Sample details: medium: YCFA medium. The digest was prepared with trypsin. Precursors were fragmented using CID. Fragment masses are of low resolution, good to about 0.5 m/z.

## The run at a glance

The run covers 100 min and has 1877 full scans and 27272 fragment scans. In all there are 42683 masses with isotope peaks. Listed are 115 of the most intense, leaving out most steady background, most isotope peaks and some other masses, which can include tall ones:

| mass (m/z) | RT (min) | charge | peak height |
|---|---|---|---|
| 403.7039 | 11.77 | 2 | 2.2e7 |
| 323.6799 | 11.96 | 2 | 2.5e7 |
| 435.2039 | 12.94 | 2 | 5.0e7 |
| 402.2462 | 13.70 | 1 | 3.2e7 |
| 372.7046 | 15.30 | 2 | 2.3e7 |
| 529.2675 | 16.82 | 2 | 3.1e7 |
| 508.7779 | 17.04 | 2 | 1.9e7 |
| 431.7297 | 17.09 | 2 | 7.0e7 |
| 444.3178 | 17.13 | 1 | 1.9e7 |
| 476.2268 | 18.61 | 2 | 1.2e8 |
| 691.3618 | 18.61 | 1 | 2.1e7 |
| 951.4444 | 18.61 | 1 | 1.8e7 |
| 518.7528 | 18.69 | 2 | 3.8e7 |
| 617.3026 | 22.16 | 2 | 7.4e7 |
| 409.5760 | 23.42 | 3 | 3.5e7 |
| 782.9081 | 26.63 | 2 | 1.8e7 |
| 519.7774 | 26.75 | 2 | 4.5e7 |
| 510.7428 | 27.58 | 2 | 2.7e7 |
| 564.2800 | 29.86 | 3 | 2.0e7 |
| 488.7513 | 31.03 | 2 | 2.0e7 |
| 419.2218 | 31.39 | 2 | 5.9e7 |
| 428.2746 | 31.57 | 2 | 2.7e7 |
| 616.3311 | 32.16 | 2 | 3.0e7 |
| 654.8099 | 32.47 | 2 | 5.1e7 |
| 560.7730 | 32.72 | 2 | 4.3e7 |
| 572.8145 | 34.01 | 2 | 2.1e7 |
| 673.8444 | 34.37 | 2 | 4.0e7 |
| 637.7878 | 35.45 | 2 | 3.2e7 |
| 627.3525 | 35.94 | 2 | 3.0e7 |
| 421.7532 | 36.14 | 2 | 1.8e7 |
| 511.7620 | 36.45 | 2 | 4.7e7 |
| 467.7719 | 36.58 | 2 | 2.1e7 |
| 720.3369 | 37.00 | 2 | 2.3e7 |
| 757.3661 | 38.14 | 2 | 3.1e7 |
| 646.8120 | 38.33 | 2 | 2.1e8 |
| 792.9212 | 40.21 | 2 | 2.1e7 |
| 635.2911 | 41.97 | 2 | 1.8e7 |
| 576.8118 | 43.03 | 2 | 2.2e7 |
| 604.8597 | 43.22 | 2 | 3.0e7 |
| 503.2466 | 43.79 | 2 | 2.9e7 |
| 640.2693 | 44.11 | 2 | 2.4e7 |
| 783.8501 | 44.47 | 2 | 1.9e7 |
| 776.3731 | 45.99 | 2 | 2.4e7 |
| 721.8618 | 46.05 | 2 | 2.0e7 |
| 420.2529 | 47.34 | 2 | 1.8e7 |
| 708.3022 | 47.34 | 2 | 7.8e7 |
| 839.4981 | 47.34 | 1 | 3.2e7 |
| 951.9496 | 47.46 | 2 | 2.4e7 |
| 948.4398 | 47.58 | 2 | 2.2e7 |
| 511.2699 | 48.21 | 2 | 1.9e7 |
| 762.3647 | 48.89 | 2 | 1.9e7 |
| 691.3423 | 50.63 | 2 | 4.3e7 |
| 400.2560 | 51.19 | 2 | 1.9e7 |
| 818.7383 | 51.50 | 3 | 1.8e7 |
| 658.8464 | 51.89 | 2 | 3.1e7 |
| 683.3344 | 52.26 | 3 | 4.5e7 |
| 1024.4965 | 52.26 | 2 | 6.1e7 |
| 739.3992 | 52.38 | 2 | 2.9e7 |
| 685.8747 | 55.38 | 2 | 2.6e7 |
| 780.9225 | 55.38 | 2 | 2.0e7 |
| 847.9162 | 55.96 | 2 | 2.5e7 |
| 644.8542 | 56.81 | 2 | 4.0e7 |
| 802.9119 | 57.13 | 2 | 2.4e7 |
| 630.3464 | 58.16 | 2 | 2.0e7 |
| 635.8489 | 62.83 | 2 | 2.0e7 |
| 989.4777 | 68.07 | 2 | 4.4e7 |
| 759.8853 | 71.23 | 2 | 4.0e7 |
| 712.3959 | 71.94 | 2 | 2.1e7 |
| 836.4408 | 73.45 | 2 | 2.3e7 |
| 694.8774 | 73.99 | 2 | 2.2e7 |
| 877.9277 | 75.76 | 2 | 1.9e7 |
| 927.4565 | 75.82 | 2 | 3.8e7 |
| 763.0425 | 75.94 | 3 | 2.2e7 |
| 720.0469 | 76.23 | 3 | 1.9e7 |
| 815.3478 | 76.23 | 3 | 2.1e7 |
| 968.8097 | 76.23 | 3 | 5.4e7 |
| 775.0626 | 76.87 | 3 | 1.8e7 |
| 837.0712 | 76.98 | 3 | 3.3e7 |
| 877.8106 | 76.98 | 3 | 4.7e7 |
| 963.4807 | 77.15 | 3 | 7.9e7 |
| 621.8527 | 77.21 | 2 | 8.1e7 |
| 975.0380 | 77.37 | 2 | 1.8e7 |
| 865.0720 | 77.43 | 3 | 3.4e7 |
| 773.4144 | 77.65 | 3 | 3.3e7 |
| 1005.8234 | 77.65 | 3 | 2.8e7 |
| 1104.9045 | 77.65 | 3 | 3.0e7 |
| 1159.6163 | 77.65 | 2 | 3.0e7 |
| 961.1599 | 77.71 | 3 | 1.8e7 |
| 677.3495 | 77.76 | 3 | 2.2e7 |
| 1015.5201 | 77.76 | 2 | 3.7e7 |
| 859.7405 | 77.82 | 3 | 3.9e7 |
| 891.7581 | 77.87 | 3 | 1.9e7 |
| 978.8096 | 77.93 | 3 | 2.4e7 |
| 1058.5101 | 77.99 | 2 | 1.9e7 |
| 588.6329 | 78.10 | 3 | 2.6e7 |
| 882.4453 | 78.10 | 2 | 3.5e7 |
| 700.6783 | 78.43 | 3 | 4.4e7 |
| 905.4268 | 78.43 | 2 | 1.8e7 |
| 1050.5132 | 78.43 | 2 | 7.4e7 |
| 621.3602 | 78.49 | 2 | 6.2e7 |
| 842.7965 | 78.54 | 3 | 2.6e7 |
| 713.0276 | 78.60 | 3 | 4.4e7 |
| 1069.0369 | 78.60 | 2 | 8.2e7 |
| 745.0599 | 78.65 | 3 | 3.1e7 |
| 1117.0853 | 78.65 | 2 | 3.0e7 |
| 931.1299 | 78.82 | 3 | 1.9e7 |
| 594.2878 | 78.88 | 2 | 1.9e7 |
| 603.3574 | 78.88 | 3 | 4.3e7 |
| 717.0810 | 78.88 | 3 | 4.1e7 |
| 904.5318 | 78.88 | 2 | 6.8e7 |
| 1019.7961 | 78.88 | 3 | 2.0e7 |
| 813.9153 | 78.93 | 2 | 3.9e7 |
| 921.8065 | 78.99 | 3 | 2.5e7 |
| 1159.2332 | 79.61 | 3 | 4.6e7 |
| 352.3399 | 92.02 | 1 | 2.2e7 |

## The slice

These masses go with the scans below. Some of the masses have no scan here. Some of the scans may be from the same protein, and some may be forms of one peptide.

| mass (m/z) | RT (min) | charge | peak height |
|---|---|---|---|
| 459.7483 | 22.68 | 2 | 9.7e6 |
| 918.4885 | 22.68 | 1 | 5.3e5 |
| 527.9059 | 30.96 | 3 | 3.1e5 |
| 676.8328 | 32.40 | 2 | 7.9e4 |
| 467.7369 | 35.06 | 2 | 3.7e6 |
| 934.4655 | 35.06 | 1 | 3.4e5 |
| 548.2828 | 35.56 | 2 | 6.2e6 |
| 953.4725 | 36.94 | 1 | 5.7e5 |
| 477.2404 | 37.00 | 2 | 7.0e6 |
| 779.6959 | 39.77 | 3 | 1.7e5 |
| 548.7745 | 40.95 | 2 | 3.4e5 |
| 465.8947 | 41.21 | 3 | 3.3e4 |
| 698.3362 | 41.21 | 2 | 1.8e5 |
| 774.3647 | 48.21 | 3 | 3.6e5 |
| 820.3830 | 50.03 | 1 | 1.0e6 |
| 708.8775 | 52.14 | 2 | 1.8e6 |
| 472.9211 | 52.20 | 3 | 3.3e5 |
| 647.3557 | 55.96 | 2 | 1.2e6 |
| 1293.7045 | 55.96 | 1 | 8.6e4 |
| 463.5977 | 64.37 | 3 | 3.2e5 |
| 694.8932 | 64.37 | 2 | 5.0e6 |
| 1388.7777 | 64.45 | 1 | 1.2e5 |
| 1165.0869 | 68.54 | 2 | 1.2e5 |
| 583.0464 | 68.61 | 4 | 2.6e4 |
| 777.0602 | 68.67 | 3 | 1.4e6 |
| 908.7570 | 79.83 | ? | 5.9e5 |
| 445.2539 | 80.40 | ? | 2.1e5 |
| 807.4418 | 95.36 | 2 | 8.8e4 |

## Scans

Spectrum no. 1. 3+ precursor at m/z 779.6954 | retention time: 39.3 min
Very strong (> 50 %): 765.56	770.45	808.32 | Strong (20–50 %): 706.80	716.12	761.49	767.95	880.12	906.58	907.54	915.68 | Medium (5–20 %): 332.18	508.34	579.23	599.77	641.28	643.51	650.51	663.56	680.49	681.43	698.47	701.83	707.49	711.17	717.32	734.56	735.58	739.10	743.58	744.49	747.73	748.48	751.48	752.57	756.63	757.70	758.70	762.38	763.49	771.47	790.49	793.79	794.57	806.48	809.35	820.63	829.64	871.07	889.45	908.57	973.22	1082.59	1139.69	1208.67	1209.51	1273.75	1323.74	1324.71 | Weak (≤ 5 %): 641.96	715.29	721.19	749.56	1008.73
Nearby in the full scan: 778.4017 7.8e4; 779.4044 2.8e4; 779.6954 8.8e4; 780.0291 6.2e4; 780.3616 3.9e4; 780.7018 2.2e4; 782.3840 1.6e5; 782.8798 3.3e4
Fragment ions:
* 508.34 = y4
* 579.23 = y5
* 680.49 = y6
* 751.48 = y7
* 808.32 = y8
* 907.54 = y9
* 1139.69 = y11
* 770.45 = y15²⁺
* 643.51 = b6
* 650.51 = b13²⁺
* 716.12 = b14²⁺
* 765.56 = b15²⁺
* 829.64 = b17²⁺
* 880.12 = b18²⁺
* 915.68 = b19²⁺
* 973.22 = b20²⁺
* 1008.73 = b21²⁺
* 889.45 = y9-H2O
* 756.63 = b15-H2O²⁺
* 871.07 = b18-H2O²⁺
* 906.58 = b19-H2O²⁺
* 790.49 = y8-H2O or y16-H2O²⁺
* 681.43 = y6 M+1
* 752.57 = y7 M+1
* 809.35 = y8 M+1
* 908.57 = y9 M+1
Peptide candidates: {"SAVNRDPGMAQATMVGATADAM[+15.9949]R": "99%"}

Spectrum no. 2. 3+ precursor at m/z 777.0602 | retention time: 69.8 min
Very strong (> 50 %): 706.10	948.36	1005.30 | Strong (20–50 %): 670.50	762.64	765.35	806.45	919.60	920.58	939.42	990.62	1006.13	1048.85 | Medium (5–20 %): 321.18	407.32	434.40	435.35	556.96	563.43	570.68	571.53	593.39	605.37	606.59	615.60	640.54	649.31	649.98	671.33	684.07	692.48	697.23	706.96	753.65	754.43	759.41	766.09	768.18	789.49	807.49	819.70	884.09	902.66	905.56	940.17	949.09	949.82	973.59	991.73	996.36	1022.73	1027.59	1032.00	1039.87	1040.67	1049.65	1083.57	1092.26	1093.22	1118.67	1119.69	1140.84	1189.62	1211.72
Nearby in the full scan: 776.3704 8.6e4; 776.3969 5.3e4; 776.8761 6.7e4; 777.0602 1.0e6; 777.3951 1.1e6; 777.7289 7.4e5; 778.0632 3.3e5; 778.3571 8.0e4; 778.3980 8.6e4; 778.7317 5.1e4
Fragment ions:
* 321.18 = y3
* 434.40 = y4
* 563.43 = y5
* 692.48 = y6
* 806.45 = y7
* 919.60 = y8
* 990.62 = y9
* 1118.67 = y10
* 1189.62 = y11
* 435.35 = b4
* 1027.59 = b10
* 1211.72 = b12
* 606.59 = b12²⁺
* 706.10 = b14²⁺
* 762.64 = b15²⁺
* 819.70 = b16²⁺
* 884.09 = b17²⁺
* 1005.30 = b19²⁺
* 1048.85 = b20²⁺
* 1092.26 = b21²⁺
* 789.49 = y7-NH3
* 973.59 = y9-NH3
* 753.65 = b15-H2O²⁺
* 407.32 = a4
* 670.50 = b13²⁺ or y19³⁺
* 948.36 = y18²⁺ or b18²⁺
* 807.49 = y7 M+1
* 920.58 = y8 M+1
* 991.73 = y9 M+1
* 1119.69 = y10 M+1
Peptide candidates: {"YSAIPGHTAEIAQALNEELSSK": "99%"}

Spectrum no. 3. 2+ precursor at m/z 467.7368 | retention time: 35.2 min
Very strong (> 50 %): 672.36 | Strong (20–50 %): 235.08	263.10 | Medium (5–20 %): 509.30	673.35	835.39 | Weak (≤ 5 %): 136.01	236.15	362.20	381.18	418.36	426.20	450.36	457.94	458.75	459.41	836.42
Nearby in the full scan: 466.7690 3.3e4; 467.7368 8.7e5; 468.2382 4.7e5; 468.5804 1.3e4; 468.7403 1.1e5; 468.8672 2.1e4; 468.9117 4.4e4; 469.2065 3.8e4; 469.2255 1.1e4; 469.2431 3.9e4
Fragment ions:
* 362.20 = y3
* 509.30 = y4
* 672.36 = y5
* 835.39 = y6
* 263.10 = b2
* 426.20 = b3
* 235.08 = a2
* 458.75 = precursor-H2O²⁺
* 136.01 = imm. Y
* 673.35 = y5 M+1
* 836.42 = y6 M+1
Peptide candidates: {"VYYFNTK": "99%"}

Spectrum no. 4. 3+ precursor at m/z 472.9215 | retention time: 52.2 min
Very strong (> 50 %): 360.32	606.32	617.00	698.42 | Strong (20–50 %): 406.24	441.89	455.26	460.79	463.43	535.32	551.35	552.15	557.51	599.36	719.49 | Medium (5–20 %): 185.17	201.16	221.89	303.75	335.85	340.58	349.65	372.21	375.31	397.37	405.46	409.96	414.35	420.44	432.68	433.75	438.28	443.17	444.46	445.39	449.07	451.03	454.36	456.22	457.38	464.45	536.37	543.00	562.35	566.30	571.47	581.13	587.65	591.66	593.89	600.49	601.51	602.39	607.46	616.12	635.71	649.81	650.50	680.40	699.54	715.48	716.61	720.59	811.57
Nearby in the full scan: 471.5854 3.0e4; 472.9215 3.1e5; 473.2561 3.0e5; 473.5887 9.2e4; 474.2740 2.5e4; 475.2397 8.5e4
Fragment ions:
* 535.32 = y4
* 606.32 = y5
* 303.75 = y5²⁺
* 719.49 = y6
* 360.32 = y6²⁺
* 409.96 = y7²⁺
* 438.28 = y8²⁺
* 566.30 = y12²⁺
* 617.00 = y13²⁺
* 185.17 = b2
* 414.35 = b5
* 599.36 = b8
* 698.42 = b9
* 349.65 = b9²⁺
* 811.57 = b10
* 406.24 = b10²⁺
* 441.89 = b11²⁺
* 543.00 = b13²⁺
* 557.51 = y12-H2O²⁺
* 680.40 = b9-H2O
* 397.37 = b10-H2O²⁺
* 536.37 = y4 M+1
* 600.49 = b8 M+1
* 607.46 = y5 M+1
* 699.54 = b9 M+1
* 720.59 = y6 M+1
Peptide candidates: {"AITGAAGGVLADSWK": "99%"}

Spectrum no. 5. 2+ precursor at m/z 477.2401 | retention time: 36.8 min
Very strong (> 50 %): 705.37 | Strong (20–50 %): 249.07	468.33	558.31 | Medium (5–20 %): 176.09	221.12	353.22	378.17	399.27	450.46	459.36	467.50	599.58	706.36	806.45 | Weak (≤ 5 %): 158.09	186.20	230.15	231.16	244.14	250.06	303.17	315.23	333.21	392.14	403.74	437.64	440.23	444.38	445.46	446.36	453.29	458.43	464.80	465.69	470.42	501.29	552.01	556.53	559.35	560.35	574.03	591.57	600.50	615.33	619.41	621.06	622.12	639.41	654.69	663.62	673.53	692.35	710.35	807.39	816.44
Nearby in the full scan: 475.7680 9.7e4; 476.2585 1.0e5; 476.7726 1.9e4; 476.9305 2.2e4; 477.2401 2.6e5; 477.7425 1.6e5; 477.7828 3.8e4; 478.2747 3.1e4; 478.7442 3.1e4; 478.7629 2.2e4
Fragment ions:
* 244.14 = y2
* 501.29 = y5
* 558.31 = y6
* 705.37 = y7
* 353.22 = y7²⁺
* 806.45 = y8
* 249.07 = b2
* 453.29 = b4
* 710.35 = b7
* 231.16 = b2-H2O
* 378.17 = b3-H2O
* 221.12 = a2
* 468.33 = precursor-H2O²⁺
* 559.35 = y6 M+1
* 706.36 = y7 M+1
Peptide candidates: {"FTFGGEAPK": "99%"}

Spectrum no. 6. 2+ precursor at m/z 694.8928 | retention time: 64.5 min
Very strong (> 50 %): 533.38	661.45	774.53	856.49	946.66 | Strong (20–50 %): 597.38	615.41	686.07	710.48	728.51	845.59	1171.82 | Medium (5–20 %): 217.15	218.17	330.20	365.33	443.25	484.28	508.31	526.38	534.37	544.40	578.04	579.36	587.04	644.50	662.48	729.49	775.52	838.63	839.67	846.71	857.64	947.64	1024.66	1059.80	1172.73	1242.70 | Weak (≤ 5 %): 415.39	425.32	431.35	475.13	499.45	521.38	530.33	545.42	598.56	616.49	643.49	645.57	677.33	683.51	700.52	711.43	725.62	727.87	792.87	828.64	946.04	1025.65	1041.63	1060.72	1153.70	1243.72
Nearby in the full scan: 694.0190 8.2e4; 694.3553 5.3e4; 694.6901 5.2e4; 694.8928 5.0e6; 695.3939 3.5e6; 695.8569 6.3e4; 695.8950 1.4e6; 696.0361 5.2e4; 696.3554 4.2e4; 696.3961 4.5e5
Fragment ions:
* 218.17 = y2
* 365.33 = y3
* 533.38 = y5
* 661.45 = y6
* 774.53 = y7
* 845.59 = y8
* 946.66 = y9
* 1059.80 = y10
* 530.33 = y10²⁺
* 1172.73 = y11
* 587.04 = y11²⁺
* 217.15 = b2
* 330.20 = b3
* 443.25 = b4
* 544.40 = b5
* 615.41 = b6
* 728.51 = b7
* 856.49 = b8
* 1024.66 = b10
* 1171.82 = b11
* 1242.70 = b12
* 644.50 = y6-NH3
* 1041.63 = y10-H2O
* 578.04 = y11-H2O²⁺
* 425.32 = b4-H2O
* 526.38 = b5-H2O
* 597.38 = b6-H2O
* 710.48 = b7-H2O
* 838.63 = b8-H2O
* 1153.70 = b11-H2O
* 415.39 = a4
* 686.07 = precursor-H2O²⁺
* 534.37 = y5 M+1
* 545.42 = b5 M+1
* 598.56 = b6-H2O M+1
* 616.49 = b6 M+1
* 645.57 = y6-NH3 M+1
* 662.48 = y6 M+1
* 711.43 = b7-H2O M+1
* 729.49 = b7 M+1
* 775.52 = y7 M+1
* 846.71 = y8 M+1
* 857.64 = b8 M+1
* 947.64 = y9 M+1
* 1025.65 = b10 M+1
* 1060.72 = y10 M+1
* 1243.72 = b12 M+1
Peptide candidates: {"SELLTALQPAFAK": "99%"}

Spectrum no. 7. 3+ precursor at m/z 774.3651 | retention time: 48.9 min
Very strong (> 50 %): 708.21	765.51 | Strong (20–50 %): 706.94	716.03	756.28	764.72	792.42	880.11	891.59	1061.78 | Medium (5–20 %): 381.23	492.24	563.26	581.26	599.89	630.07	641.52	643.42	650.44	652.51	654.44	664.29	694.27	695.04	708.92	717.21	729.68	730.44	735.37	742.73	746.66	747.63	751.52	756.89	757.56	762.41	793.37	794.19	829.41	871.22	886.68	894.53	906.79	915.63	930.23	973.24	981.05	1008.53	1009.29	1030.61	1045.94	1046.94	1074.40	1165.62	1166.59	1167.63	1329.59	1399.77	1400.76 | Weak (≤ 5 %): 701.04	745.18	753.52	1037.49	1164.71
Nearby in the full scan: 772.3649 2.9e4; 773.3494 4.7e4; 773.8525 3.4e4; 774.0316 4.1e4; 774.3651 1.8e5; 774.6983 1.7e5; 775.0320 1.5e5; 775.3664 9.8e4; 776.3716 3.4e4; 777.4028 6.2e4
Relative to scan 1, the neutral mass is about 15.99 Da lighter. The peaks in common include scan 1's b13²⁺, b14²⁺, b15²⁺, b17²⁺, b18²⁺, b19²⁺, b20²⁺ and b21²⁺. Moved by the same mass: scan 1's y4 to 492.24, y5 to 563.26, y6 to 664.29, y7 to 735.37, y8 to 792.42.
Fragment ions:
* 492.24 = y4
* 563.26 = y5
* 664.29 = y6
* 735.37 = y7
* 792.42 = y8
* 891.59 = y9
* 643.42 = b6
* 599.89 = b12²⁺
* 650.44 = b13²⁺
* 716.03 = b14²⁺
* 765.51 = b15²⁺
* 794.19 = b16²⁺
* 829.41 = b17²⁺
* 880.11 = b18²⁺
* 915.63 = b19²⁺
* 973.24 = b20²⁺
* 1008.53 = b21²⁺
* 1074.40 = b22²⁺
* 641.52 = b13-H2O²⁺
* 706.94 = b14-H2O²⁺
* 756.28 = b15-H2O²⁺
* 793.37 = y8 M+1
Peptide candidates: {"SAVNRDPGMAQATMVGATADAMR": "99%"}

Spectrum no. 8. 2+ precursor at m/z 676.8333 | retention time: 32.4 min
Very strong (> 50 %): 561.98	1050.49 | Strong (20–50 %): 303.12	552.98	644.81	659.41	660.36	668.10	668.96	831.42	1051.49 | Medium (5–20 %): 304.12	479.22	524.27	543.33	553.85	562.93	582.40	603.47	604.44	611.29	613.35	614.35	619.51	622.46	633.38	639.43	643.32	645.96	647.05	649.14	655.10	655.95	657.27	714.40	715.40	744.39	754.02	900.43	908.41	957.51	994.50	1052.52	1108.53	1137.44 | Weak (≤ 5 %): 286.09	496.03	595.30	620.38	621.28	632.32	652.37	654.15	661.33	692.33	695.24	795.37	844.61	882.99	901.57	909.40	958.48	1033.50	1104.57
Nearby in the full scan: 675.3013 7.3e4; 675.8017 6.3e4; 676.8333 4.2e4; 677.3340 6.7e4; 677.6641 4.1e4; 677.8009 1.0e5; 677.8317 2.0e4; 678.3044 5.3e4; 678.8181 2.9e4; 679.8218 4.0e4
Relative to scan 5, this peptide measures about 399.19 Da heavier. Moved by the same mass, divided by the ion's charge: that scan's y2 to 643.32 (y5 here), y5 to 900.43 (y8 here), y6 to 957.51 (y9 here), y7 to 1104.57 (y10 here), y7²⁺ to 552.98 (y10²⁺ here).
Fragment ions:
* 303.12 = y2
* 643.32 = y5
* 714.40 = y6
* 900.43 = y8
* 957.51 = y9
* 479.22 = y9²⁺
* 1104.57 = y10
* 552.98 = y10²⁺
* 639.43 = b6
* 1050.49 = b10
* 286.09 = y2-NH3
* 692.33 = b7-H2O
* 1033.50 = b10-NH3
* 611.29 = a6
* 668.10 = precursor-H2O²⁺
* 958.48 = y9 M+1
Peptide candidates: {"FTFGGEAPKDQR": "95%"}

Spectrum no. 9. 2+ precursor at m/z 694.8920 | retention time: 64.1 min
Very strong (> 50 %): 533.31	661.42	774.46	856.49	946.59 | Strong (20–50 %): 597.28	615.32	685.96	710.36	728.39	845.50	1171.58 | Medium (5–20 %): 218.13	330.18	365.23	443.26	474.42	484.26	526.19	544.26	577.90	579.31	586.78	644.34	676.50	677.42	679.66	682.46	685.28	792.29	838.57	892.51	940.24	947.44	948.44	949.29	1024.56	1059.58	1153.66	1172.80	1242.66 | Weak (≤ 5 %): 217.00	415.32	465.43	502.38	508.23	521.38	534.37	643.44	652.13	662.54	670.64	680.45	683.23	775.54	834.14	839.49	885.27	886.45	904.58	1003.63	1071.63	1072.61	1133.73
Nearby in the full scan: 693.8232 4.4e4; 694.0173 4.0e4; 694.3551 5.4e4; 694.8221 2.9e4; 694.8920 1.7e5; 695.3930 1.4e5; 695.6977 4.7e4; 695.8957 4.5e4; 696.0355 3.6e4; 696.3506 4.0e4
The same precursor as scan 6 and at about the same time. Recurring here: that scan's y3, y5, y6, y7, y8, y9, y10 and y11²⁺.
Fragment ions:
* 218.13 = y2
* 365.23 = y3
* 533.31 = y5
* 661.42 = y6
* 774.46 = y7
* 845.50 = y8
* 946.59 = y9
* 1059.58 = y10
* 586.78 = y11²⁺
* 217.00 = b2
* 330.18 = b3
* 443.26 = b4
* 544.26 = b5
* 615.32 = b6
* 728.39 = b7
* 856.49 = b8
* 1024.56 = b10
* 1171.58 = b11
* 1242.66 = b12
* 644.34 = y6-NH3
* 577.90 = y11-H2O²⁺
* 526.19 = b5-H2O
* 597.28 = b6-H2O
* 710.36 = b7-H2O
* 838.57 = b8-H2O
* 1153.66 = b11-H2O
* 415.32 = a4
* 685.96 = precursor-H2O²⁺
* 534.37 = y5 M+1
* 662.54 = y6 M+1
* 775.54 = y7 M+1
* 947.44 = y9 M+1
Peptide candidates: {"SELLTALQPAFAK": "99%"}

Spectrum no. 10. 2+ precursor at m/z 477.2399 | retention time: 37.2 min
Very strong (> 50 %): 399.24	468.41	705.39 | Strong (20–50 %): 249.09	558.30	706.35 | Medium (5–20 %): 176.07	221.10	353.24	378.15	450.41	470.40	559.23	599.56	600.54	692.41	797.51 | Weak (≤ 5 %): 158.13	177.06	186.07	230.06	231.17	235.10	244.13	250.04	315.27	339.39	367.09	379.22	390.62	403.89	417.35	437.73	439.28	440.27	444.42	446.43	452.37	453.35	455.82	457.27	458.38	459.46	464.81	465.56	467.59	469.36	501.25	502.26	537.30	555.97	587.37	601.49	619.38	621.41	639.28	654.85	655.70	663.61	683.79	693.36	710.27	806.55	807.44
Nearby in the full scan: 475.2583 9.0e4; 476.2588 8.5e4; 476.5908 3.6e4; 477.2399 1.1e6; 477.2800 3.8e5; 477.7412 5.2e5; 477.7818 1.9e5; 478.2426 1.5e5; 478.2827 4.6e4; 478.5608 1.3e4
Same precursor as scan 5 and at about the same time. Shared peaks include that scan's b2, b7, y5, y6, y7, y7²⁺ and y8.
Fragment ions:
* 315.27 = y3
* 501.25 = y5
* 558.30 = y6
* 705.39 = y7
* 353.24 = y7²⁺
* 806.55 = y8
* 403.89 = y8²⁺
* 249.09 = b2
* 710.27 = b7
* 378.15 = b3-H2O
* 621.41 = b6-H2O
* 692.41 = b7-H2O
* 221.10 = a2
* 468.41 = precursor-H2O²⁺
* 379.22 = b3-H2O M+1
* 502.26 = y5 M+1
* 559.23 = y6 M+1
* 693.36 = b7-H2O M+1
* 706.35 = y7 M+1
Peptide candidates: {"FTFGGEAPK": "99%"}

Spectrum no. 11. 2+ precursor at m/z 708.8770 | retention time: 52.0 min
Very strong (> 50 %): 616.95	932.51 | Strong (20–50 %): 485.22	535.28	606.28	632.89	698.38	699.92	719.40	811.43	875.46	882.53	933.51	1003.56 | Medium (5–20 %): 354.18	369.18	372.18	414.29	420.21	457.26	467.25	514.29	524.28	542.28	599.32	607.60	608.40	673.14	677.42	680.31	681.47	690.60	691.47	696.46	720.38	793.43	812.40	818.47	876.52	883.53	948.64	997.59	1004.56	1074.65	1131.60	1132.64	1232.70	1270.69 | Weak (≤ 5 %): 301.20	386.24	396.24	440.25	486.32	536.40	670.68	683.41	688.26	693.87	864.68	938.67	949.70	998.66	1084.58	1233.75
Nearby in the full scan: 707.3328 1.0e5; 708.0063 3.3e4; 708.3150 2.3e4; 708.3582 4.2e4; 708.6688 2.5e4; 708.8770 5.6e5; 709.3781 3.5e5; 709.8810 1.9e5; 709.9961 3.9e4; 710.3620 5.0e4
The same neutral mass as scan 4, at another charge and at about the same time. Shared peaks include scan 4's b5, b8, b9, b10, y4, y5, y6 and y13²⁺.
Fragment ions:
* 420.21 = y3
* 535.28 = y4
* 606.28 = y5
* 719.40 = y6
* 818.47 = y7
* 875.46 = y8
* 932.51 = y9
* 1003.56 = y10
* 1074.65 = y11
* 1131.60 = y12
* 1232.70 = y13
* 616.95 = y13²⁺
* 414.29 = b5
* 485.22 = b6
* 542.28 = b7
* 599.32 = b8
* 698.38 = b9
* 811.43 = b10
* 882.53 = b11
* 997.59 = b12
* 1084.58 = b13
* 1270.69 = b14
* 396.24 = b5-H2O
* 467.25 = b6-H2O
* 524.28 = b7-H2O
* 680.31 = b9-H2O
* 793.43 = b10-H2O
* 386.24 = a5
* 457.26 = a6
* 514.29 = a7
* 699.92 = precursor-H2O²⁺
* 486.32 = b6 M+1
* 536.40 = y4 M+1
* 681.47 = b9-H2O M+1
* 720.38 = y6 M+1
* 812.40 = b10 M+1
* 876.52 = y8 M+1
* 883.53 = b11 M+1
* 933.51 = y9 M+1
* 998.66 = b12 M+1
* 1004.56 = y10 M+1
* 1132.64 = y12 M+1
* 1233.75 = y13 M+1
Peptide candidates: {"AITGAAGGVLADSWK": "99%"}

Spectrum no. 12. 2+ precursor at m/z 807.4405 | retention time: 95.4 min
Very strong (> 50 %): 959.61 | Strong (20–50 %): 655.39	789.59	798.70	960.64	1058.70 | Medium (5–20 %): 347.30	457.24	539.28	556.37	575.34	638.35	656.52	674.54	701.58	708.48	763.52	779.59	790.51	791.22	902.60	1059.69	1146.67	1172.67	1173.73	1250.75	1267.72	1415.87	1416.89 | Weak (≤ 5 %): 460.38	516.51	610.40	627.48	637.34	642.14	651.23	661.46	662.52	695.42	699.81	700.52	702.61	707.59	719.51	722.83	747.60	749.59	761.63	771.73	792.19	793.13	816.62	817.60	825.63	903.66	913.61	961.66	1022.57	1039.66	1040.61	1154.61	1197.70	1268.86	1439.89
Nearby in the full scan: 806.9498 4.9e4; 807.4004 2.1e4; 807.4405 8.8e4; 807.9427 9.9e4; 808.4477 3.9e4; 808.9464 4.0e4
Fragment ions:
* 347.30 = y3
* 460.38 = y4
* 575.34 = y5
* 674.54 = y6
* 789.59 = y7
* 902.60 = y8
* 959.61 = y9
* 1058.70 = y10
* 1172.67 = y11
* 1415.87 = y13
* 708.48 = y13²⁺
* 556.37 = b5
* 655.39 = b6
* 825.63 = b8
* 1039.66 = b10
* 1154.61 = b11
* 1267.72 = b12
* 539.28 = b5-NH3
* 637.34 = b6-H2O
* 638.35 = b6-NH3
* 695.42 = b7-NH3
* 1022.57 = b10-NH3
* 1250.75 = b12-NH3
* 627.48 = a6
* 1439.89 = a14
* 798.70 = precursor-H2O²⁺
* 790.51 = y7 M+1
* 903.66 = y8 M+1
* 960.64 = y9 M+1
* 1059.69 = y10 M+1
* 1173.73 = y11 M+1
* 1268.86 = b12 M+1
* 1416.89 = y13 M+1
Peptide candidates: {"VVDQNVGLDVDISIK": "99%"}

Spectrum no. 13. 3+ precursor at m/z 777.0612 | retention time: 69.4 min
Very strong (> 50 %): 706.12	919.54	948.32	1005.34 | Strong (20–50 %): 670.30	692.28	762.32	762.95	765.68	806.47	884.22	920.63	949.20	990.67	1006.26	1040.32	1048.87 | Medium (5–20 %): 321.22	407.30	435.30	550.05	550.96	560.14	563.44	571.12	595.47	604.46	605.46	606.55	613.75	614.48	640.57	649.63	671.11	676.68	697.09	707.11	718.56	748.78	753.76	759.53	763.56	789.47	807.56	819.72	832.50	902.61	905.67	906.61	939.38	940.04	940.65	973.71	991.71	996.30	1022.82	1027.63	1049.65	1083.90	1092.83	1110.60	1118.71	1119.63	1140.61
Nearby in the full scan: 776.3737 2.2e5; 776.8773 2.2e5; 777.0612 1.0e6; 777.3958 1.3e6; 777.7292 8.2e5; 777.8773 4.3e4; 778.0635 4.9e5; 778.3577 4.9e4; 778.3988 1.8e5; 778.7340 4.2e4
Same precursor as scan 2 and at about the same time. The peaks in common include that scan's b20²⁺, y3, y5, y6, y7, y8, y9 and y10.
Fragment ions:
* 321.22 = y3
* 563.44 = y5
* 692.28 = y6
* 806.47 = y7
* 919.54 = y8
* 990.67 = y9
* 1118.71 = y10
* 560.14 = y10²⁺
* 595.47 = y11²⁺
* 948.32 = y18²⁺
* 1083.90 = y21²⁺
* 435.30 = b4
* 1027.63 = b10
* 1140.61 = b11
* 571.12 = b11²⁺
* 606.55 = b12²⁺
* 706.12 = b14²⁺
* 762.32 = b15²⁺
* 819.72 = b16²⁺
* 884.22 = b17²⁺
* 1005.34 = b19²⁺
* 1048.87 = b20²⁺
* 789.47 = y7-NH3
* 902.61 = y8-NH3
* 973.71 = y9-NH3
* 697.09 = b14-H2O²⁺
* 407.30 = a4
* 670.30 = y19³⁺ or b13²⁺
* 807.56 = y7 M+1
* 920.63 = y8 M+1
* 991.71 = y9 M+1
* 1119.63 = y10 M+1
Peptide candidates: {"YSAIPGHTAEIAQALNEELSSK": "99%"}

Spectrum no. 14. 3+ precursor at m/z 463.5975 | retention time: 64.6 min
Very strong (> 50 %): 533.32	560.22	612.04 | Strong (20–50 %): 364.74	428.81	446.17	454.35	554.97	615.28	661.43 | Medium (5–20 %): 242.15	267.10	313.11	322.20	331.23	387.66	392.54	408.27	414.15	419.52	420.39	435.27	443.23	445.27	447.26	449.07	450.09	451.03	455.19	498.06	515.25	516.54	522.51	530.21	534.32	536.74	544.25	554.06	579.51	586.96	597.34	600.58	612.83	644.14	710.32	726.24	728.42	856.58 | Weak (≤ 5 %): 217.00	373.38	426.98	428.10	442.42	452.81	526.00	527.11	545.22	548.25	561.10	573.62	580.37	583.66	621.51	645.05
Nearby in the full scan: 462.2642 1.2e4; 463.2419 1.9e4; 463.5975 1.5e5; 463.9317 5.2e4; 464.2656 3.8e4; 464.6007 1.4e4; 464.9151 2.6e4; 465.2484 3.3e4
Same neutral mass as scan 6, at another charge and at about the same time. The peaks in common include that scan's b4, b5, b6, b7, b8, y5, y6 and y11²⁺.
Fragment ions:
* 533.32 = y5
* 267.10 = y5²⁺
* 661.43 = y6
* 331.23 = y6²⁺
* 387.66 = y7²⁺
* 586.96 = y11²⁺
* 217.00 = b2
* 443.23 = b4
* 544.25 = b5
* 615.28 = b6
* 728.42 = b7
* 364.74 = b7²⁺
* 856.58 = b8
* 428.81 = b8²⁺
* 515.25 = y5-H2O
* 597.34 = b6-H2O
* 534.32 = y5 M+1
Peptide candidates: {"SELLTALQPAFAK": "99%"}

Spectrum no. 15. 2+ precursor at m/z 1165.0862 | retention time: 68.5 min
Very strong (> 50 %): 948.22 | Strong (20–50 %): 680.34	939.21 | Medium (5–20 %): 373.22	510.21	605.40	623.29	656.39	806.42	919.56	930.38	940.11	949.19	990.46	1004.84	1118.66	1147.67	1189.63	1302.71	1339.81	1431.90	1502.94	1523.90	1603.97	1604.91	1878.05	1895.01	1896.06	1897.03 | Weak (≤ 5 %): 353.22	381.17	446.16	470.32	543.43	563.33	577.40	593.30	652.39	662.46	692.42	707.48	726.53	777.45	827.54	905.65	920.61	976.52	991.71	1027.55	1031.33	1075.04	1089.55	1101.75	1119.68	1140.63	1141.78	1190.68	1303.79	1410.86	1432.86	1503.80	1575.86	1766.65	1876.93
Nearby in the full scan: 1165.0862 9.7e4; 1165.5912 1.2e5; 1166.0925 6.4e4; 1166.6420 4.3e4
Same neutral mass as scan 2, in a different charge state. Shared peaks include that scan's b10, y5, y6, y7, y8, y9, y10 and y11.
Fragment ions:
* 563.33 = y5
* 692.42 = y6
* 806.42 = y7
* 919.56 = y8
* 990.46 = y9
* 1118.66 = y10
* 1189.63 = y11
* 1302.71 = y12
* 1431.90 = y13
* 1502.94 = y14
* 1603.97 = y15
* 1895.01 = y18
* 948.22 = y18²⁺
* 1004.84 = y19²⁺
* 726.53 = b7
* 827.54 = b8
* 1027.55 = b10
* 1140.63 = b11
* 1339.81 = b13
* 1410.86 = b14
* 1523.90 = b15
* 1101.75 = y10-NH3
* 1876.93 = y18-H2O
* 939.21 = y18-H2O²⁺
* 920.61 = y8 M+1
* 1119.68 = y10 M+1
* 1141.78 = b11 M+1
* 1190.68 = y11 M+1
* 1303.79 = y12 M+1
* 1432.86 = y13 M+1
* 1503.80 = y14 M+1
* 1604.91 = y15 M+1
Peptide candidates: {"YSAIPGHTAEIAQALNEELSSK": "99%"}

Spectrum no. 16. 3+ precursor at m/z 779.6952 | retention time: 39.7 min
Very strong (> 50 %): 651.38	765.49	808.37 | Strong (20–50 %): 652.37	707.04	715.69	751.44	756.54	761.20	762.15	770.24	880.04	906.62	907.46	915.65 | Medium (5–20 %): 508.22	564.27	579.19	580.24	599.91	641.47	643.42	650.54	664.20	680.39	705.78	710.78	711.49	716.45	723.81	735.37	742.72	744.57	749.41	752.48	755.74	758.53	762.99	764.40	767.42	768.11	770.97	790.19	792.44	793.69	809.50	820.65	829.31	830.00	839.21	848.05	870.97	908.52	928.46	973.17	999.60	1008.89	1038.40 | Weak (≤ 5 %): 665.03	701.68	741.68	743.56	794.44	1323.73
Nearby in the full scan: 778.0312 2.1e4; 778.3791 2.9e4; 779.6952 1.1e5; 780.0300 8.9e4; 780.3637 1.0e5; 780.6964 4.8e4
The same precursor as scan 1 and at about the same time. Shared peaks include scan 1's b19²⁺, b20²⁺, y4, y5, y6, y7, y8 and y9.
Fragment ions:
* 508.22 = y4
* 579.19 = y5
* 680.39 = y6
* 751.44 = y7
* 808.37 = y8
* 907.46 = y9
* 1038.40 = y10
* 705.78 = y14²⁺
* 770.97 = y15²⁺
* 848.05 = y17²⁺
* 643.42 = b6
* 928.46 = b9
* 564.27 = b11²⁺
* 599.91 = b12²⁺
* 650.54 = b13²⁺
* 765.49 = b15²⁺
* 829.31 = b17²⁺
* 880.04 = b18²⁺
* 915.65 = b19²⁺
* 973.17 = b20²⁺
* 641.47 = b13-H2O²⁺
* 707.04 = b14-H2O²⁺
* 756.54 = b15-H2O²⁺
* 820.65 = b17-H2O²⁺
* 870.97 = b18-H2O²⁺
* 906.62 = b19-H2O²⁺
* 580.24 = y5 M+1
* 752.48 = y7 M+1
* 809.50 = y8 M+1
* 908.52 = y9 M+1
Peptide candidates: {"SAVNRDPGMAQATMVGATADAM[+15.9949]R": "99%"}

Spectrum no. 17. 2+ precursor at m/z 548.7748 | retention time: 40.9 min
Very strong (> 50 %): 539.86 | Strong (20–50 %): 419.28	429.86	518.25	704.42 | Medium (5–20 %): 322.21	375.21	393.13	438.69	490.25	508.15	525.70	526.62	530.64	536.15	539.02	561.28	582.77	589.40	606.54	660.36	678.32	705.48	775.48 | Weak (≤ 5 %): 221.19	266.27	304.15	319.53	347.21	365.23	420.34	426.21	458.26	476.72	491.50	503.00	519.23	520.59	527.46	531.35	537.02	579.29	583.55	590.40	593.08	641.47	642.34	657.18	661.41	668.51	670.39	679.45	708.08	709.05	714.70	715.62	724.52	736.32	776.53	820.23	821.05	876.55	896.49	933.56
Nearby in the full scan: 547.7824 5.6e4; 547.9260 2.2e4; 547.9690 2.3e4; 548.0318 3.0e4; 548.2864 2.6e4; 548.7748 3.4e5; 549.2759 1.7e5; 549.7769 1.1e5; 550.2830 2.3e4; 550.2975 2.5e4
Fragment ions:
* 419.28 = y3
* 518.25 = y4
* 589.40 = y5
* 704.42 = y6
* 775.48 = y7
* 876.55 = y8
* 393.13 = b4
* 508.15 = b5
* 579.29 = b6
* 678.32 = b7
* 429.86 = y8-H2O²⁺
* 375.21 = b4-H2O
* 490.25 = b5-H2O
* 561.28 = b6-H2O
* 660.36 = b7-H2O
* 365.23 = a4
* 539.86 = precursor-H2O²⁺
* 420.34 = y3 M+1
* 519.23 = y4 M+1
* 590.40 = y5 M+1
* 679.45 = b7 M+1
* 705.48 = y6 M+1
* 776.53 = y7 M+1
Peptide candidates: {"YGTAN[+0.9840]AVPFR": "99%"}

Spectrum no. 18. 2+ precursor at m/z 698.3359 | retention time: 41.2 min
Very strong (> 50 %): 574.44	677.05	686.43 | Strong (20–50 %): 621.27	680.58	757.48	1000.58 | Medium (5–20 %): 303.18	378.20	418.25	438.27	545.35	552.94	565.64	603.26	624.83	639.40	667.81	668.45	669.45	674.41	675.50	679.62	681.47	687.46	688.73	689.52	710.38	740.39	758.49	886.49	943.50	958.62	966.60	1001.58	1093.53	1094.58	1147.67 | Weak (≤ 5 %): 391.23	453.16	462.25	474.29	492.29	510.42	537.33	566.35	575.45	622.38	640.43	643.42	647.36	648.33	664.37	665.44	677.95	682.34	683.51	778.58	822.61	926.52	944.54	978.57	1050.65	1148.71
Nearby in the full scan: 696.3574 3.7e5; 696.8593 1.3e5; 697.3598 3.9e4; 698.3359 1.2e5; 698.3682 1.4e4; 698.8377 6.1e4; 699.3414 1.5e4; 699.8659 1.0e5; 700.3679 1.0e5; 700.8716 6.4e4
Compared with scan 8, the neutral mass is about 43.01 Da heavier. Recurring here: that scan's b6 and y2. Moved by the same mass: scan 8's b10 to 1093.53, y5 to 686.43, y6 to 757.48, y8 to 943.50, y9 to 1000.58.
Fragment ions:
* 303.18 = y2
* 418.25 = y3
* 686.43 = y5
* 757.48 = y6
* 886.49 = y7
* 943.50 = y8
* 1000.58 = y9
* 1147.67 = y10
* 574.44 = y10²⁺
* 624.83 = y11²⁺
* 453.16 = b4
* 510.42 = b5
* 639.40 = b6
* 710.38 = b7
* 978.57 = b9
* 1093.53 = b10
* 668.45 = y5-H2O
* 669.45 = y5-NH3
* 740.39 = y6-NH3
* 926.52 = y8-NH3
* 378.20 = b3-H2O
* 492.29 = b5-H2O
* 621.27 = b6-H2O
* 689.52 = precursor-H2O²⁺
* 622.38 = b6-H2O M+1
* 640.43 = b6 M+1
* 687.46 = y5 M+1
* 758.49 = y6 M+1
* 944.54 = y8 M+1
* 1001.58 = y9 M+1
* 1094.58 = b10 M+1
* 1148.71 = y10 M+1
Peptide candidates: {"FTFGGEAPK[+43.0058]DQR": "90%"}

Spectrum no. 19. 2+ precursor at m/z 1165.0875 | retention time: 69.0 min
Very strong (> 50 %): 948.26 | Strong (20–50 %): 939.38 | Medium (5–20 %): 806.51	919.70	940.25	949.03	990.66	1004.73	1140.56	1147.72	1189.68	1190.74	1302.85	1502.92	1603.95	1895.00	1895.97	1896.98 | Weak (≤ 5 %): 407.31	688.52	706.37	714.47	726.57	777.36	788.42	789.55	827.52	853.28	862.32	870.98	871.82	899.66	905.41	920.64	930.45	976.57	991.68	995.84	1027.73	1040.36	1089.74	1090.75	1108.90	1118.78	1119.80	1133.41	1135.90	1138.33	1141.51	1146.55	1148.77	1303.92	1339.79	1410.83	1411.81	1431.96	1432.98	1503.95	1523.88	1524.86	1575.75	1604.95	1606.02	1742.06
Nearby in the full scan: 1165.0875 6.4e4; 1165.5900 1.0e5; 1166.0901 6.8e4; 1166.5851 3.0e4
The same neutral mass as scan 13, in a different charge state and at about the same time. The peaks in common include scan 13's b10, b11, y7, y8, y9, y10 and y18²⁺.
Fragment ions:
* 806.51 = y7
* 919.70 = y8
* 990.66 = y9
* 1118.78 = y10
* 1189.68 = y11
* 1302.85 = y12
* 1431.96 = y13
* 1502.92 = y14
* 1603.95 = y15
* 870.98 = y16²⁺
* 899.66 = y17²⁺
* 1895.00 = y18
* 948.26 = y18²⁺
* 1004.73 = y19²⁺
* 726.57 = b7
* 827.52 = b8
* 1027.73 = b10
* 1140.56 = b11
* 1339.79 = b13
* 1410.83 = b14
* 1523.88 = b15
* 788.42 = y7-H2O
* 789.55 = y7-NH3
* 939.38 = y18-H2O²⁺
* 407.31 = a4
* 920.64 = y8 M+1
* 991.68 = y9 M+1
* 1119.80 = y10 M+1
* 1141.51 = b11 M+1
* 1190.74 = y11 M+1
* 1303.92 = y12 M+1
* 1411.81 = b14 M+1
* 1432.98 = y13 M+1
* 1503.95 = y14 M+1
* 1524.86 = b15 M+1
* 1604.95 = y15 M+1
Peptide candidates: {"YSAIPGHTAEIAQALNEELSSK": "99%"}

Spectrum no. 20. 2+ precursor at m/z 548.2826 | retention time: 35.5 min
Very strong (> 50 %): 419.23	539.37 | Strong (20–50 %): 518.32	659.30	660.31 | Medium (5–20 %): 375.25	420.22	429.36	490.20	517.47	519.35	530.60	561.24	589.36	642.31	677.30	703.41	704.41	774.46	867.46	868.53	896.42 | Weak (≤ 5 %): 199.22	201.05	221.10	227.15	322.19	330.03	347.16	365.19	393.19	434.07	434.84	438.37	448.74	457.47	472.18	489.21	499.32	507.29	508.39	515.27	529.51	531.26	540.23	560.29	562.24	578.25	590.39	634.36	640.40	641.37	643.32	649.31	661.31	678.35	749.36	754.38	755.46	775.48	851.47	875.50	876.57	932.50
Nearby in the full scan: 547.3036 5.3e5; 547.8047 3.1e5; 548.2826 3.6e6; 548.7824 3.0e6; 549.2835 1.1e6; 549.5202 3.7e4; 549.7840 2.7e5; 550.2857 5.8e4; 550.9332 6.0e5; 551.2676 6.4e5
Against scan 17, this peptide measures about 0.98 Da lighter. The peaks in common include that scan's b4, y3, y4 and y5.
Fragment ions:
* 419.23 = y3
* 518.32 = y4
* 589.36 = y5
* 703.41 = y6
* 774.46 = y7
* 875.50 = y8
* 438.37 = y8²⁺
* 932.50 = y9
* 393.19 = b4
* 507.29 = b5
* 578.25 = b6
* 677.30 = b7
* 429.36 = y8-H2O²⁺
* 375.25 = b4-H2O
* 489.21 = b5-H2O
* 490.20 = b5-NH3
* 560.29 = b6-H2O
* 561.24 = b6-NH3
* 659.30 = b7-H2O
* 660.31 = b7-NH3
* 649.31 = a7
* 539.37 = precursor-H2O²⁺
* 420.22 = y3 M+1
* 508.39 = b5 M+1
* 519.35 = y4 M+1
* 562.24 = b6-NH3 M+1
* 590.39 = y5 M+1
* 661.31 = b7-NH3 M+1
* 678.35 = b7 M+1
* 704.41 = y6 M+1
* 775.48 = y7 M+1
* 876.57 = y8 M+1
Peptide candidates: {"YGTANAVPFR": "99%"}

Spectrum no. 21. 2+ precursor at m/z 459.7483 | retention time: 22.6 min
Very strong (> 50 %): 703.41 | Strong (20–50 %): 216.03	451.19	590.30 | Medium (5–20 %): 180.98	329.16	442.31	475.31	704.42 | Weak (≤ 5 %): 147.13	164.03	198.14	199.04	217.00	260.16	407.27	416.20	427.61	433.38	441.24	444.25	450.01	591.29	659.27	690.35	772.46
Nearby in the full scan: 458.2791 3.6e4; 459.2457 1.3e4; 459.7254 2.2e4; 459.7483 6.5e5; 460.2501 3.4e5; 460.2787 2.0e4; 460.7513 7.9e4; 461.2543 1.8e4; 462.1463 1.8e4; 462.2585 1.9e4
Fragment ions:
* 147.13 = y1
* 260.16 = y2
* 475.31 = y4
* 590.30 = y5
* 703.41 = y6
* 216.03 = b2
* 329.16 = b3
* 444.25 = b4
* 659.27 = b6
* 772.46 = b7
* 199.04 = b2-NH3
* 591.29 = y5 M+1
* 704.42 = y6 M+1
Peptide candidates: {"SQIDSQLK": "99%"}

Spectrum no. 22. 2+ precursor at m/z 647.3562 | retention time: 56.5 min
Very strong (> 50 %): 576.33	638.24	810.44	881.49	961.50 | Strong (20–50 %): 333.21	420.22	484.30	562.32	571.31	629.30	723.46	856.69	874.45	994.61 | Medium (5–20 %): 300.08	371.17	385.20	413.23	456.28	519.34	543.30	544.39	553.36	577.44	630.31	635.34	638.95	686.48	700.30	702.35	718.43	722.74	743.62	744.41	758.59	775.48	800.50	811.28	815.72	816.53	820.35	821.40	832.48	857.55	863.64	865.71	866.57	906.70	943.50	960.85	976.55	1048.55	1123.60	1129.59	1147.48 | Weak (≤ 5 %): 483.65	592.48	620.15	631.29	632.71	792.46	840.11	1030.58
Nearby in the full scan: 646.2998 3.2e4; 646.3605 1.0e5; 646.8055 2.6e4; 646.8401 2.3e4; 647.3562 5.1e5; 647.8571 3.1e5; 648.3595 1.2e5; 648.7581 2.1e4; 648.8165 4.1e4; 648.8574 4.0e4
Fragment ions:
* 333.21 = y3
* 420.22 = y4
* 519.34 = y5
* 576.33 = y6
* 723.46 = y7
* 810.44 = y8
* 881.49 = y9
* 994.61 = y10
* 1123.60 = y11
* 562.32 = y11²⁺
* 300.08 = b3
* 413.23 = b4
* 484.30 = b5
* 571.31 = b6
* 718.43 = b7
* 775.48 = b8
* 874.45 = b9
* 961.50 = b10
* 1048.55 = b11
* 1147.48 = b12
* 792.46 = y8-H2O
* 976.55 = y10-H2O
* 700.30 = b7-H2O
* 943.50 = b10-H2O
* 1030.58 = b11-H2O
* 1129.59 = b12-H2O
* 385.20 = a4
* 456.28 = a5
* 543.30 = a6
* 553.36 = b6-H2O or y11-H2O²⁺
* 638.24 = precursor-H2O²⁺
* 577.44 = y6 M+1
* 811.28 = y8 M+1
Peptide candidates: {"GIEIASFGVSSVK": "99%"}

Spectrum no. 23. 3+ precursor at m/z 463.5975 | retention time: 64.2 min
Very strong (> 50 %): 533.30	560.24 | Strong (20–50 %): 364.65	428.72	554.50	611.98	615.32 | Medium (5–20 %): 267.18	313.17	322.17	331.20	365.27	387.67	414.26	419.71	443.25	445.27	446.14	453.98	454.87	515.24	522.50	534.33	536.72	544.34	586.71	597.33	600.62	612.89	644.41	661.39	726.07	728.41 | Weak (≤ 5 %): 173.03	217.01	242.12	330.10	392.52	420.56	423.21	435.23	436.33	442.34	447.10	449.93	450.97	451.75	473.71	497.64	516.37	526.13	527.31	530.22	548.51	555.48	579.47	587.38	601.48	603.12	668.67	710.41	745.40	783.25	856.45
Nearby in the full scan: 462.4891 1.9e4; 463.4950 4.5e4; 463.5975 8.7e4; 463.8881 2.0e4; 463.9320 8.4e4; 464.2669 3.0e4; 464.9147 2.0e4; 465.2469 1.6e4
Same precursor as scan 14 and at about the same time. The peaks in common include scan 14's b7, b7²⁺, b8, b8²⁺, y5, y5²⁺, y6 and y6²⁺.
Fragment ions:
* 365.27 = y3
* 436.33 = y4
* 533.30 = y5
* 267.18 = y5²⁺
* 661.39 = y6
* 331.20 = y6²⁺
* 423.21 = y8²⁺
* 217.01 = b2
* 330.10 = b3
* 443.25 = b4
* 544.34 = b5
* 615.32 = b6
* 728.41 = b7
* 364.65 = b7²⁺
* 856.45 = b8
* 428.72 = b8²⁺
* 515.24 = y5-H2O
* 597.33 = b6-H2O
* 710.41 = b7-H2O
* 586.71 = y11²⁺ or b11²⁺
* 516.37 = y5-H2O M+1
* 534.33 = y5 M+1
Peptide candidates: {"SELLTALQPAFAK": "99%"}

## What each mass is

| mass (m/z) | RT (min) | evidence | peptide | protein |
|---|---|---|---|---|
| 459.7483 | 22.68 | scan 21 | SQIDSQLK | Membrane protease subunit, stomatin/prohibitin family, contains C-terminal Zn-ribbon domain (A0A1M5ST47) |
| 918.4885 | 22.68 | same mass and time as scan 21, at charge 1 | SQIDSQLK | Membrane protease subunit, stomatin/prohibitin family, contains C-terminal Zn-ribbon domain (A0A1M5ST47) |
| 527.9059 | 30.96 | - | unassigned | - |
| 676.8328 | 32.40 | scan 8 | FTFGGEAPKDQR | Membrane protease subunit, stomatin/prohibitin family, contains C-terminal Zn-ribbon domain (A0A1M5ST47) |
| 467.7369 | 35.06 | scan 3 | VYYFNTK | Membrane protease subunit, stomatin/prohibitin family, contains C-terminal Zn-ribbon domain (A0A1M5ST47) |
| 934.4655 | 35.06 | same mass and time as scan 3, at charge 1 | VYYFNTK | Membrane protease subunit, stomatin/prohibitin family, contains C-terminal Zn-ribbon domain (A0A1M5ST47) |
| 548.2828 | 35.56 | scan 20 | YGTANAVPFR | Membrane protease subunit, stomatin/prohibitin family, contains C-terminal Zn-ribbon domain (A0A1M5ST47) |
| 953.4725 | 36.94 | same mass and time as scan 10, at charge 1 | FTFGGEAPK | Membrane protease subunit, stomatin/prohibitin family, contains C-terminal Zn-ribbon domain (A0A1M5ST47) |
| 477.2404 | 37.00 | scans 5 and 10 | FTFGGEAPK | Membrane protease subunit, stomatin/prohibitin family, contains C-terminal Zn-ribbon domain (A0A1M5ST47) |
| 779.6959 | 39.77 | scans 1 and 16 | SAVNRDPGMAQATMVGATADAM[+15.9949]R | Membrane protease subunit, stomatin/prohibitin family, contains C-terminal Zn-ribbon domain (A0A1M5ST47) |
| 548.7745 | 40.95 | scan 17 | YGTAN[+0.9840]AVPFR | Membrane protease subunit, stomatin/prohibitin family, contains C-terminal Zn-ribbon domain (A0A1M5ST47) |
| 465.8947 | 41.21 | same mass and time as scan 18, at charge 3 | FTFGGEAPK[+43.0058]DQR | Membrane protease subunit, stomatin/prohibitin family, contains C-terminal Zn-ribbon domain (A0A1M5ST47) |
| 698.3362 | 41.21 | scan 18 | FTFGGEAPK[+43.0058]DQR | Membrane protease subunit, stomatin/prohibitin family, contains C-terminal Zn-ribbon domain (A0A1M5ST47) |
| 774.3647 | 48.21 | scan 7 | SAVNRDPGMAQATMVGATADAMR | Membrane protease subunit, stomatin/prohibitin family, contains C-terminal Zn-ribbon domain (A0A1M5ST47) |
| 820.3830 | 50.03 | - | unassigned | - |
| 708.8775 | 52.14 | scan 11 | AITGAAGGVLADSWK | Membrane protease subunit, stomatin/prohibitin family, contains C-terminal Zn-ribbon domain (A0A1M5ST47) |
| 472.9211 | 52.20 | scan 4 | AITGAAGGVLADSWK | Membrane protease subunit, stomatin/prohibitin family, contains C-terminal Zn-ribbon domain (A0A1M5ST47) |
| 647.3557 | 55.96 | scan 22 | GIEIASFGVSSVK | Membrane protease subunit, stomatin/prohibitin family, contains C-terminal Zn-ribbon domain (A0A1M5ST47) |
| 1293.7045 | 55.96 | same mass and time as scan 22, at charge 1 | GIEIASFGVSSVK | Membrane protease subunit, stomatin/prohibitin family, contains C-terminal Zn-ribbon domain (A0A1M5ST47) |
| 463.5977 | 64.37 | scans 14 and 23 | SELLTALQPAFAK | Membrane protease subunit, stomatin/prohibitin family, contains C-terminal Zn-ribbon domain (A0A1M5ST47) |
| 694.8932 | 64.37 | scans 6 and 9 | SELLTALQPAFAK | Membrane protease subunit, stomatin/prohibitin family, contains C-terminal Zn-ribbon domain (A0A1M5ST47) |
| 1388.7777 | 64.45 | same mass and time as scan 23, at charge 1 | SELLTALQPAFAK | Membrane protease subunit, stomatin/prohibitin family, contains C-terminal Zn-ribbon domain (A0A1M5ST47) |
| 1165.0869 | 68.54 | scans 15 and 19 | YSAIPGHTAEIAQALNEELSSK | Membrane protease subunit, stomatin/prohibitin family, contains C-terminal Zn-ribbon domain (A0A1M5ST47) |
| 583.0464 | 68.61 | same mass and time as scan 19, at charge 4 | YSAIPGHTAEIAQALNEELSSK | Membrane protease subunit, stomatin/prohibitin family, contains C-terminal Zn-ribbon domain (A0A1M5ST47) |
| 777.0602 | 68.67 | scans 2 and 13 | YSAIPGHTAEIAQALNEELSSK | Membrane protease subunit, stomatin/prohibitin family, contains C-terminal Zn-ribbon domain (A0A1M5ST47) |
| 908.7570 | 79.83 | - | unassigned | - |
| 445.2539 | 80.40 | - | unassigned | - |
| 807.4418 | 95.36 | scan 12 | VVDQNVGLDVDISIK | Membrane protease subunit, stomatin/prohibitin family, contains C-terminal Zn-ribbon domain (A0A1M5ST47) |

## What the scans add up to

- Scans 1, 2, 3, 4, 5, 6, 7, 8, 9, 10, 11, 12, 13, 14, 15, 16, 17, 18, 19, 20, 21, 22 and 23: 11 peptides of Membrane protease subunit, stomatin/prohibitin family, contains C-terminal Zn-ribbon domain (SAMN02745229_00391, A0A1M5ST47, Butyrivibrio fibrisolvens). These scans cover residues 6-20, 117-135, 142-166, 196-216, 224-245, 251-263 and 278-300 of its 453 residues.